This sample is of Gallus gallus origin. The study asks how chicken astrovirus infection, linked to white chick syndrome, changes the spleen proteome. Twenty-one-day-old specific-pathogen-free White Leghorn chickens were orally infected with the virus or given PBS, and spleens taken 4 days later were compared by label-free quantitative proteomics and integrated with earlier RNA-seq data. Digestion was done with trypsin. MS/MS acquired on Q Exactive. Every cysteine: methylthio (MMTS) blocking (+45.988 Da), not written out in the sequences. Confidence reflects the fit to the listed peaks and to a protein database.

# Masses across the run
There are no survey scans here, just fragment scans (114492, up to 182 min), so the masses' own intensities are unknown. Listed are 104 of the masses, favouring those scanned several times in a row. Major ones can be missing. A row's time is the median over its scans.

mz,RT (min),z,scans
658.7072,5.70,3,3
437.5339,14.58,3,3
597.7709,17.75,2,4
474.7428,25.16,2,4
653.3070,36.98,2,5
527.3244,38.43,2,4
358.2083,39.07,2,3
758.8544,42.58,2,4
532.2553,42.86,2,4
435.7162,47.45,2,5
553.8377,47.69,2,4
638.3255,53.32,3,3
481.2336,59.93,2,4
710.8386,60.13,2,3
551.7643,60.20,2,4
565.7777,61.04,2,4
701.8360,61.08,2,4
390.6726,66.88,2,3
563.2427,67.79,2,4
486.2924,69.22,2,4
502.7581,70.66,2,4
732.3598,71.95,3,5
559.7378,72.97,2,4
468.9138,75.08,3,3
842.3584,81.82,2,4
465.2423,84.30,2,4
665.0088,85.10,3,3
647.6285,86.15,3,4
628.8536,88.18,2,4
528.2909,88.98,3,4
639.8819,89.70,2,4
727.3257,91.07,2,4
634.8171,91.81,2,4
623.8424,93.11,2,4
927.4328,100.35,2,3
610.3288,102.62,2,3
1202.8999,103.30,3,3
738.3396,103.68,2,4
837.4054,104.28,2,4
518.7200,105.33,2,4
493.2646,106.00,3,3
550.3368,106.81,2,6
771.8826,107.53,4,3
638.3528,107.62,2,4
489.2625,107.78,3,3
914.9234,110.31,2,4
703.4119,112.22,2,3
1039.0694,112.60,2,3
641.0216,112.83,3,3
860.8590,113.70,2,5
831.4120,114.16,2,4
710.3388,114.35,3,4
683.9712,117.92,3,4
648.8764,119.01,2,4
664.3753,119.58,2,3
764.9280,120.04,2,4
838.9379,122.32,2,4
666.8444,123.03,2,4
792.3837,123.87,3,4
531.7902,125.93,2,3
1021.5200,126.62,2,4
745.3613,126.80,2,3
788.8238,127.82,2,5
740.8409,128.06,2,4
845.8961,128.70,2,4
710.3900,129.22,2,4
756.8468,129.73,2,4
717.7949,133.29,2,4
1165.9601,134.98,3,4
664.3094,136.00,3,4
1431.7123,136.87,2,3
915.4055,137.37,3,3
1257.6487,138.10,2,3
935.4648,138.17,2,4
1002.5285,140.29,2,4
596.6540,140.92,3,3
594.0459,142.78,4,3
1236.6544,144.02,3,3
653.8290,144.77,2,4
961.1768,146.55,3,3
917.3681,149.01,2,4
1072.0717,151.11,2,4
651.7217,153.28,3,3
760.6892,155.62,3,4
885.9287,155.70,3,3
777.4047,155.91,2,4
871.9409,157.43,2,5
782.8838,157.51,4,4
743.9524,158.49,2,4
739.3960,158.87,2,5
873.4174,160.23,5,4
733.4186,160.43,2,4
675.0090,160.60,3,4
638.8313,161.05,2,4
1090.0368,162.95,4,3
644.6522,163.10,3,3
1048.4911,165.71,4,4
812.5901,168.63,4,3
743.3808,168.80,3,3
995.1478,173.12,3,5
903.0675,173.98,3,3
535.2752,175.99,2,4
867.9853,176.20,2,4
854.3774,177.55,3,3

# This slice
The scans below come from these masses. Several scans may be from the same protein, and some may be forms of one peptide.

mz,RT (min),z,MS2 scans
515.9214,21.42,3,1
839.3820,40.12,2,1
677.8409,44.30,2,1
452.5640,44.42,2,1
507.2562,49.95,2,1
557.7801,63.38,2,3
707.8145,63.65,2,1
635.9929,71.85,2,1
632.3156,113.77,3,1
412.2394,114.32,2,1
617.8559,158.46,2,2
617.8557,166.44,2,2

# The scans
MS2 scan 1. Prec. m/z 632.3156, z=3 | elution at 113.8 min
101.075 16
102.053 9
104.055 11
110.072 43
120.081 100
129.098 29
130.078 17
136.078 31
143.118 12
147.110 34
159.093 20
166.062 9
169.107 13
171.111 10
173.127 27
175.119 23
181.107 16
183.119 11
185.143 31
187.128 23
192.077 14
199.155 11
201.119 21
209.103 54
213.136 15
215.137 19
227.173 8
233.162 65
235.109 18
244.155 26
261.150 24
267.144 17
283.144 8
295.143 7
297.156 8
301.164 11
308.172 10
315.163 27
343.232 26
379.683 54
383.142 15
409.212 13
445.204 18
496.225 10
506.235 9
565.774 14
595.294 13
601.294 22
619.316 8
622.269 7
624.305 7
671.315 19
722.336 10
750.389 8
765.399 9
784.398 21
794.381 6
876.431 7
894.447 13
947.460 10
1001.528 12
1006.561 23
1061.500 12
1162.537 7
Identified fragments: {"383.142": "y_3 +CSK", "192.077": "y_3++", "496.225": "y_4 +L", "595.294": "y_5 +V", "765.399": "y_7 +AV", "794.381": "y_14++", "209.103": "b_2 +AH", "308.172": "b_3 +V", "315.163": "b_6++ +SPH", "379.683": "b_7++ +E", "445.204": "b_8++ +M", "565.774": "b_10++ +LQ", "601.294": "b_11++ +A", "876.431": "y_8-NH3", "181.107": "a_2", "104.055": "immonium M", "110.072": "immonium H"}
First choice: AHVSPHEMLQAVVLCSK
Chance of being right: 0.99

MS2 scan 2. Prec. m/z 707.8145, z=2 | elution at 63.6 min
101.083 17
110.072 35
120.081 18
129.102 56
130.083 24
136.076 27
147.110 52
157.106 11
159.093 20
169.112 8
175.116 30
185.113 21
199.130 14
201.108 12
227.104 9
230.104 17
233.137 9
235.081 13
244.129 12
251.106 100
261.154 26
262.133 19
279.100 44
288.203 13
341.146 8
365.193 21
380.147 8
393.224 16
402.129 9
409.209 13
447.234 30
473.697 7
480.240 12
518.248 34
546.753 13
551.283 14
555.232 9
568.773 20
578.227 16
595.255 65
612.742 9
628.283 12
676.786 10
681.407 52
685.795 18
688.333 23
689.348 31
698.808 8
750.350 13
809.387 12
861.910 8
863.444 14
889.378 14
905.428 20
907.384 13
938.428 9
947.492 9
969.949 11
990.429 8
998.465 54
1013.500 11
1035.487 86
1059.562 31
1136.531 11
Identified fragments: {"409.209": "y_3 +FDK", "480.240": "y_4 +A", "551.283": "y_5 +A", "688.333": "y_6 +H", "938.428": "y_8 +E[+21.9819]V", "1035.487": "y_9 +P", "518.248": "y_9++", "1136.531": "y_10 +T", "568.773": "y_10++", "279.100": "b_2 +DY", "380.147": "b_3 +T", "129.102": "y_1-H2O", "244.129": "y_2-H2O", "251.106": "a_2", "698.808": "prec-H2O++", "110.072": "immonium H", "120.081": "immonium F", "136.076": "immonium Y"}
First choice: DYTPEVHAAFDK + a sodium ion in place of a proton (+21.982 Da) (site open)
Chance of being right: 0.90

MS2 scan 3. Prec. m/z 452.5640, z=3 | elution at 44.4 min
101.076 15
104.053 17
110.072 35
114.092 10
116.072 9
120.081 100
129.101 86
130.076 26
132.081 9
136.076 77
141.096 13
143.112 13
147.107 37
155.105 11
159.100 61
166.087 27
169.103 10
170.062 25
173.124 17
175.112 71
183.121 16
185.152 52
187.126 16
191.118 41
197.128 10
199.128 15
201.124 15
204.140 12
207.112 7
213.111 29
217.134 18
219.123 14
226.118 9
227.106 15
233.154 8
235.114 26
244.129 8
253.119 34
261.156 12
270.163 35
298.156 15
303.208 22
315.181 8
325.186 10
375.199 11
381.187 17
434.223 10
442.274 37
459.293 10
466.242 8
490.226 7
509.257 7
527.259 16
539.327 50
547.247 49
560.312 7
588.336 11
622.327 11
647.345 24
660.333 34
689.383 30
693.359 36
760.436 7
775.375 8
Identified fragments: {"261.156": "y_2 +NK", "375.199": "y_3 +N", "490.226": "y_4 +D", "547.247": "y_5 +G", "660.333": "y_6 +L", "315.181": "b_2 +WK", "527.259": "b_4 +PD", "129.101": "y_1-H2O", "244.129": "y_2-NH3", "298.156": "b_2-NH3", "509.257": "b_4-H2O"}
First choice: WKPDPALGDNNK selected as M+1
Chance of being right: 0.90

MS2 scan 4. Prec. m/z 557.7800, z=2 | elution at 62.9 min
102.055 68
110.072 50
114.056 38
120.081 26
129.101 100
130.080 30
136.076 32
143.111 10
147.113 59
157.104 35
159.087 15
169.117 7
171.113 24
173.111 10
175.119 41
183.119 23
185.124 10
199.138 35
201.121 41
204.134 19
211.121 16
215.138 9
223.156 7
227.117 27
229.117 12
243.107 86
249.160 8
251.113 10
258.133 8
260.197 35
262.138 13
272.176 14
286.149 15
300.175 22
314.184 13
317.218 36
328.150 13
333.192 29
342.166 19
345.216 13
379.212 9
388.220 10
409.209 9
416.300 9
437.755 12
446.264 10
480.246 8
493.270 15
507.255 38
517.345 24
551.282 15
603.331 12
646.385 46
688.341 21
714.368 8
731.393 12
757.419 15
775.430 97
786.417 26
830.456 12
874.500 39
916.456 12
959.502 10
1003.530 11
Compared with scan 2, the neutral mass is about 300.07 Da lighter. The peaks in common include that scan's y_3, y_4, y_5 and y_6.
Identified fragments: {"147.113": "y_1 +K", "262.138": "y_2 +D", "409.209": "y_3 +F", "480.246": "y_4 +A", "551.282": "y_5 +A", "688.341": "y_6 +H", "916.456": "y_8 +EV", "507.255": "y_9++ +P", "328.150": "b_3 +TPE", "129.101": "y_1-H2O", "171.113": "a_2", "102.055": "immonium E", "110.072": "immonium H", "120.081": "immonium F"}
First choice: TPEVHAAFDK
Chance of being right: 0.99

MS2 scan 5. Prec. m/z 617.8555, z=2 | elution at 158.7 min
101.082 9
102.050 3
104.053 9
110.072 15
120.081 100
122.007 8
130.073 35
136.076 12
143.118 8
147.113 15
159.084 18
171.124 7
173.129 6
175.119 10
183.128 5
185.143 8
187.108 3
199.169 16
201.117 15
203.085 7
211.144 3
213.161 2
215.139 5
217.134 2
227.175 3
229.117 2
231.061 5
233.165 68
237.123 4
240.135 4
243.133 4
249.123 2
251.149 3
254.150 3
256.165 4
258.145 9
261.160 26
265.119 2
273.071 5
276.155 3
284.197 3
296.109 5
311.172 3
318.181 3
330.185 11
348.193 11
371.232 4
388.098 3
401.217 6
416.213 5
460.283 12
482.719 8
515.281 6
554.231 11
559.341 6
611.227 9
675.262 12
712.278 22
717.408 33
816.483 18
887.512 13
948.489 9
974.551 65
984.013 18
Identified fragments: {"147.113": "y_1 +K", "276.155": "y_2 +E", "460.283": "y_4 +LA", "559.341": "y_5 +V", "717.408": "y_7 +SA", "816.483": "y_8 +V", "887.512": "y_9 +A", "974.551": "y_10 +S", "261.160": "b_2 +FL", "348.193": "b_3 +S", "258.145": "y_2-H2O", "330.185": "b_3-H2O", "401.217": "b_4-H2O", "233.165": "a_2", "187.108": "int VS", "213.161": "int VL", "284.197": "int AVL", "120.081": "immonium F"}
First choice: FLSAVSAVLAEK
Chance of being right: 0.99

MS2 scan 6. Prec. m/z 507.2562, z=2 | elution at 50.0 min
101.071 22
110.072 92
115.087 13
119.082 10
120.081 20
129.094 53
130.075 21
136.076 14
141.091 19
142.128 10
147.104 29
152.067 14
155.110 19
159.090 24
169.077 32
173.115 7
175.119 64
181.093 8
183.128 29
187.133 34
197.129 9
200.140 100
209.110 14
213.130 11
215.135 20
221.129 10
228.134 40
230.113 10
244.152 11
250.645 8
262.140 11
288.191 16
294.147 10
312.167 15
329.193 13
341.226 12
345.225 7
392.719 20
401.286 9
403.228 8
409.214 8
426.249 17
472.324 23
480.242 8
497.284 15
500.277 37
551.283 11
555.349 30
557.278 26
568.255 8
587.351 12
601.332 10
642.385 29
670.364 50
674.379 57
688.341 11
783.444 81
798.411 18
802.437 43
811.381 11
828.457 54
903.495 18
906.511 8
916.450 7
Compared with scan 4, this peptide measures about 101.05 Da lighter. The peaks in common include that scan's y_2, y_3, y_4, y_5, y_6 and y_8.
Identified fragments: {"262.140": "y_2 +DK", "409.214": "y_3 +F", "480.242": "y_4 +A", "551.283": "y_5 +A", "688.341": "y_6 +H", "916.450": "y_8 +EV", "294.147": "b_6-H2O++", "110.072": "immonium H", "120.081": "immonium F"}
First choice: PEVHAAFDK
Chance of being right: 0.80

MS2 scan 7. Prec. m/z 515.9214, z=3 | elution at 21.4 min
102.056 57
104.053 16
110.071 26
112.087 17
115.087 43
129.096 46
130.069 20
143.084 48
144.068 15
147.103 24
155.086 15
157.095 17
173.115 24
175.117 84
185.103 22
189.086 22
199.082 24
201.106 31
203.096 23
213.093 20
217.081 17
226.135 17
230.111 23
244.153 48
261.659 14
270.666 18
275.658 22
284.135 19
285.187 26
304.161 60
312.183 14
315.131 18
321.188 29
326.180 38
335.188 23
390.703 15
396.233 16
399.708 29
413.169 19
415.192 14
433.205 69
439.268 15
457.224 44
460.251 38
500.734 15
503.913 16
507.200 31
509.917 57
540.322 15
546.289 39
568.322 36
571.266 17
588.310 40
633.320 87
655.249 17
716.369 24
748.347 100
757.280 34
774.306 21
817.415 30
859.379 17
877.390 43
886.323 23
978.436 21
Identified fragments: {"175.117": "y_1 +R", "304.161": "y_2 +E", "433.205": "y_3 +E", "546.289": "y_4 +I", "633.320": "y_5 +S", "748.347": "y_6 +D", "877.390": "y_7 +E", "978.436": "y_8 +T", "568.322": "b_5", "335.188": "b_6++ +T", "399.708": "b_7++ +E", "457.224": "b_8++ +D", "500.734": "b_9++ +S", "415.192": "y_3-H2O", "859.379": "y_7-H2O", "275.658": "b_5-H2O++", "326.180": "b_6-H2O++", "390.703": "b_7-H2O++", "540.322": "a_5", "509.917": "prec-H2O+++", "102.056": "immonium E", "112.087": "immonium R-NH3"}
First choice: RKPGETEDSIEER
Chance of being right: 0.99

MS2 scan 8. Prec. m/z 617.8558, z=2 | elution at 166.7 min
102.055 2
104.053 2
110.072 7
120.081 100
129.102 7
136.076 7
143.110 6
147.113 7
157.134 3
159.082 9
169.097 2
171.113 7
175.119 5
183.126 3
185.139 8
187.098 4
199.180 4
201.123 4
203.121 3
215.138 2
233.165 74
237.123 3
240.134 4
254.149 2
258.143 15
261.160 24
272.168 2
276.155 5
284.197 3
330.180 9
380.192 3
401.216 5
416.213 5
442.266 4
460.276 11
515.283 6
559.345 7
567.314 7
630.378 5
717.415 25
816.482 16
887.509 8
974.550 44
The same precursor as scan 5, but 8 min later. Shared peaks include that scan's b_2, y_1, y_2, y_4, y_5, y_7, y_8 and y_10.
Identified fragments: {"147.113": "y_1 +K", "276.155": "y_2 +E", "460.276": "y_4 +LA", "559.345": "y_5 +V", "630.378": "y_6 +A", "717.415": "y_7 +S", "816.482": "y_8 +V", "974.550": "y_10 +SA", "261.160": "b_2 +FL", "129.102": "y_1-H2O", "258.143": "y_2-H2O", "442.266": "y_4-H2O", "330.180": "b_3-H2O", "401.216": "b_4-H2O", "233.165": "a_2", "171.113": "int AV", "201.123": "int LS", "284.197": "int AVL", "102.055": "immonium E", "120.081": "immonium F"}
First choice: FLSAVSAVLAEK
Chance of being right: 0.99

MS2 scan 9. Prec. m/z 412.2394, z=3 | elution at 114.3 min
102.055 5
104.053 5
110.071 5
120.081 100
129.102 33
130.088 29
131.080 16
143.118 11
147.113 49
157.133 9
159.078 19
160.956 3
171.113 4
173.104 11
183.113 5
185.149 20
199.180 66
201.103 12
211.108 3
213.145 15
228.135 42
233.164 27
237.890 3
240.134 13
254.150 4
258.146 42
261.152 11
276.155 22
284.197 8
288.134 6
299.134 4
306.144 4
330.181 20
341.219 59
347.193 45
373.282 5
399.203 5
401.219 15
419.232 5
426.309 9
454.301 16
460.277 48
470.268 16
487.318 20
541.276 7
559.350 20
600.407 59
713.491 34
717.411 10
Same neutral mass as scan 5, in a different charge state, but 44 min earlier. Shared peaks include that scan's y_1, y_2, y_4, y_5 and y_7.
Identified fragments: {"147.113": "y_1 +K", "276.155": "y_2 +E", "347.193": "y_3 +A", "460.277": "y_4 +L", "559.350": "y_5 +V", "717.411": "y_7 +SA", "419.232": "b_4", "129.102": "y_1-H2O", "130.088": "y_1-NH3", "258.146": "y_2-H2O", "330.181": "b_3-H2O", "401.219": "b_4-H2O", "233.164": "a_2", "131.080": "int SA-CO", "143.118": "int AV-CO", "159.078": "int SA", "171.113": "int AV", "284.197": "int AVL", "102.055": "immonium E", "120.081": "immonium F"}
First choice: FLSAVSAVLAEK
Chance of being right: 0.99

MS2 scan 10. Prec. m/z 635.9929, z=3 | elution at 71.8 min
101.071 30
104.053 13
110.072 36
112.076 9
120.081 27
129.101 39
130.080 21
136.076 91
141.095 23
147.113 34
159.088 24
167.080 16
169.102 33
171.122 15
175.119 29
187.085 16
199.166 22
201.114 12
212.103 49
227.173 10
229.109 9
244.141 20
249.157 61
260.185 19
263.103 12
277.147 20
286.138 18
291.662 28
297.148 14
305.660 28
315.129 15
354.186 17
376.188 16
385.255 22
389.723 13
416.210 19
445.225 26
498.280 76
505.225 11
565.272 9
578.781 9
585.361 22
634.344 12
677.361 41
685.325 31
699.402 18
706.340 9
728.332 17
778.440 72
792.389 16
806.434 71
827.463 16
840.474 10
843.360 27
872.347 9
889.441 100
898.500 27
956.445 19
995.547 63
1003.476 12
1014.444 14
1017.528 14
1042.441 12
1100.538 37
Identified fragments: {"175.119": "y_1 +R", "385.255": "y_3 +PI", "677.361": "y_5 +YE", "792.389": "y_6 +D", "889.441": "y_7 +P", "445.225": "y_7++", "1003.476": "y_8 +N", "1100.538": "y_9 +P", "416.210": "b_3 +MQR", "305.660": "b_5++ +PP", "354.186": "b_6++ +P", "806.434": "b_7 +V", "1017.528": "b_9 +PN", "297.148": "b_5-NH3++", "778.440": "a_7", "101.071": "immonium Q", "104.053": "immonium M", "136.076": "immonium Y"}
First choice: MQRPPPVPNPDYEPIR
Chance of being right: 0.99

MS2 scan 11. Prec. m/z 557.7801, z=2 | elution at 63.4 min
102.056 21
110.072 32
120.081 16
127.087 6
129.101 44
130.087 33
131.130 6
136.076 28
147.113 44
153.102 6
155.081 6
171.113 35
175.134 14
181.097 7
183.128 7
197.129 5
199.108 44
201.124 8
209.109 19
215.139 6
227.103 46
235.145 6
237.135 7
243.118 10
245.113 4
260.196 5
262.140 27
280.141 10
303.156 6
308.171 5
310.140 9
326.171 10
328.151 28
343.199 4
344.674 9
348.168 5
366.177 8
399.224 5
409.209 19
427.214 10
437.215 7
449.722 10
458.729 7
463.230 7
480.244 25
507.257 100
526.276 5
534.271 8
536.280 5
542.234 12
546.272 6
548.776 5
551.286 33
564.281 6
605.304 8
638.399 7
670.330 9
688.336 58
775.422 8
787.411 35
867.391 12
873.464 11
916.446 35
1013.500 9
Same precursor as scan 4. Recurring here: that scan's y_1, y_2, y_3, y_4, y_5, y_6, y_8 and y_9++.
Identified fragments: {"147.113": "y_1 +K", "262.140": "y_2 +D", "409.209": "y_3 +F", "480.244": "y_4 +A", "551.286": "y_5 +A", "688.336": "y_6 +H", "344.674": "y_6++", "787.411": "y_7 +V", "916.446": "y_8 +E", "458.729": "y_8++", "1013.500": "y_9 +P", "507.257": "y_9++", "199.108": "b_2 +TP", "328.151": "b_3 +E", "427.214": "b_4 +V", "564.281": "b_5 +H", "129.101": "y_1-H2O", "130.087": "y_1-NH3", "245.113": "y_2-NH3", "670.330": "y_6-H2O", "449.722": "y_8-H2O++", "181.097": "b_2-H2O", "310.140": "b_3-H2O", "546.272": "b_5-H2O", "171.113": "a_2", "399.224": "a_4", "536.280": "a_5", "548.776": "prec-H2O++", "227.103": "int PE", "237.135": "int VH", "280.141": "int HAA", "308.171": "int VHA", "326.171": "int PEV", "348.168": "int EVH-H2O", "366.177": "int EVH", "437.215": "int EVHA", "463.230": "int PEVH", "534.271": "int PEVHA", "605.304": "int PEVHAA", "102.056": "immonium E", "110.072": "immonium H", "120.081": "immonium F"}
First choice: TPEVHAAFDK
Chance of being right: 0.99

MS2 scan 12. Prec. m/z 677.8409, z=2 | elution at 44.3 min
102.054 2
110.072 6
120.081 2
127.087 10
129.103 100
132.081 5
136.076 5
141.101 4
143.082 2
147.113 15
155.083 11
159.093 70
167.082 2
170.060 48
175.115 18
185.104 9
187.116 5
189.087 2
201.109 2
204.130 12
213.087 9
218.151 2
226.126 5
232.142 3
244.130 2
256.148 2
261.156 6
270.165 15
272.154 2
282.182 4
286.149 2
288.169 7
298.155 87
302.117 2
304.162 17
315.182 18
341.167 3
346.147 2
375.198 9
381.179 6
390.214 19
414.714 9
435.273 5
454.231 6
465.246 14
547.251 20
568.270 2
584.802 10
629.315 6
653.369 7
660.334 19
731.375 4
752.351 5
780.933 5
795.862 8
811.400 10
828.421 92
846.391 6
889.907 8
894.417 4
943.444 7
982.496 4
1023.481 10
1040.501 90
Identified fragments: {"147.113": "y_1 +K", "261.156": "y_2 +N", "375.198": "y_3 +N", "547.251": "y_5 +GD", "660.334": "y_6 +L", "731.375": "y_7 +A", "828.421": "y_8 +P", "414.714": "y_8++", "943.444": "y_9 +D", "1040.501": "y_10 +P", "584.802": "y_11++ +K", "315.182": "b_2 +WK", "129.103": "y_1-H2O", "244.130": "y_2-NH3", "811.400": "y_8-NH3", "1023.481": "y_10-NH3", "298.155": "b_2-NH3", "213.087": "int PD", "282.182": "int PAL", "381.179": "int PDPA", "454.231": "int PALGD", "568.270": "int PALGDN", "159.093": "immonium W"}
First choice: WKPDPALGDNNK
Chance of being right: 0.99

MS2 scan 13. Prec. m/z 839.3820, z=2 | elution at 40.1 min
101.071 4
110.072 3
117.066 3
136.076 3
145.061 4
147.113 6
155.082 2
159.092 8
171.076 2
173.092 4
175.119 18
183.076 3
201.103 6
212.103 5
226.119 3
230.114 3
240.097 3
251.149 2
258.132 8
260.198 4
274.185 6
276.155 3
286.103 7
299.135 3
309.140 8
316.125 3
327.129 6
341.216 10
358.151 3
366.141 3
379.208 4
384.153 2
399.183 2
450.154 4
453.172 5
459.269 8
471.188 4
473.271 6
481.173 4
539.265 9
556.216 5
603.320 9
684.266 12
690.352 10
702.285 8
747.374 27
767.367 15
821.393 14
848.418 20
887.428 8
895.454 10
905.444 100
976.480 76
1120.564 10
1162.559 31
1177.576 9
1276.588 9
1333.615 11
Identified fragments: {"175.119": "y_1 +R", "274.185": "y_2 +V", "459.269": "y_5 +GGA", "603.320": "y_7 +GS", "690.352": "y_8 +S", "747.374": "y_9 +G", "848.418": "y_10 +T", "905.444": "y_11 +G", "976.480": "y_12 +A", "1162.559": "y_13 +W", "1333.615": "y_15 +GN", "702.285": "b_7", "887.428": "y_11-H2O", "183.076": "b_2-H2O", "240.097": "b_3-H2O", "327.129": "b_4-H2O", "384.153": "b_5-H2O", "684.266": "b_7-H2O", "173.092": "a_2", "230.114": "a_3", "117.066": "int GS-CO", "145.061": "int GS", "316.125": "int GSGN", "358.151": "int GNW", "159.092": "immonium W"}
First choice: EAGSGNWAGTGSGSGGAVR
Chance of being right: 0.99

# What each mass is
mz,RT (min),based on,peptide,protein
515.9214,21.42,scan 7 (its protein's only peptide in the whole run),RKPGETEDSIEER,Small-subunit processome Utp12 domain-containing protein (Q5ZMH2) (rests on one peptide)
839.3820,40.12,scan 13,EAGSGNWAGTGSGSGGAVR,USP39
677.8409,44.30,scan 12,WKPDPALGDNNK,CD3e
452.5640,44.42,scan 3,WKPDPALGDNNK selected as M+1,CD3e
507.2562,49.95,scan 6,PEVHAAFDK (uncertain),"HBAD (or a close relative), if the peptide is right"
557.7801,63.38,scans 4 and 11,TPEVHAAFDK,HBAD (or a close relative)
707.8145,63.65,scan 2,DYTPEVHAAFDK with a sodium ion in place of a proton (+21.982 Da); the site is not settled,HBAD (or a close relative)
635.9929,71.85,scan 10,MQRPPPVPNPDYEPIR,CD3e
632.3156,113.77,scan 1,AHVSPHEMLQAVVLCSK,USP39
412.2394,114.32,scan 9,FLSAVSAVLAEK,HBAD (or a close relative)
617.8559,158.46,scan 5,FLSAVSAVLAEK,HBAD (or a close relative)
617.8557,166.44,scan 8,FLSAVSAVLAEK,HBAD (or a close relative)

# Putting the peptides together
- Scans 1 and 13: 2 peptides of Ubiquitin carboxyl-terminal hydrolase 39 (USP39, A0A8V0X2A6). These scans cover residues 101-119 and 343-359 of its 616 residues.
- Scans 2, 4, 5, 8, 9 and 11: 3 peptides of Hemoglobin subunit alpha-D (HBAD, P02001). These scans cover residues 116-139 of its 141 residues. Scan 6 may belong here too.
- Scans 3, 10 and 12: 2 peptides of T-cell surface glycoprotein CD3 epsilon chain (CD3e, B3VMQ8). These scans cover residues 50-61 and 145-160 of its 175 residues.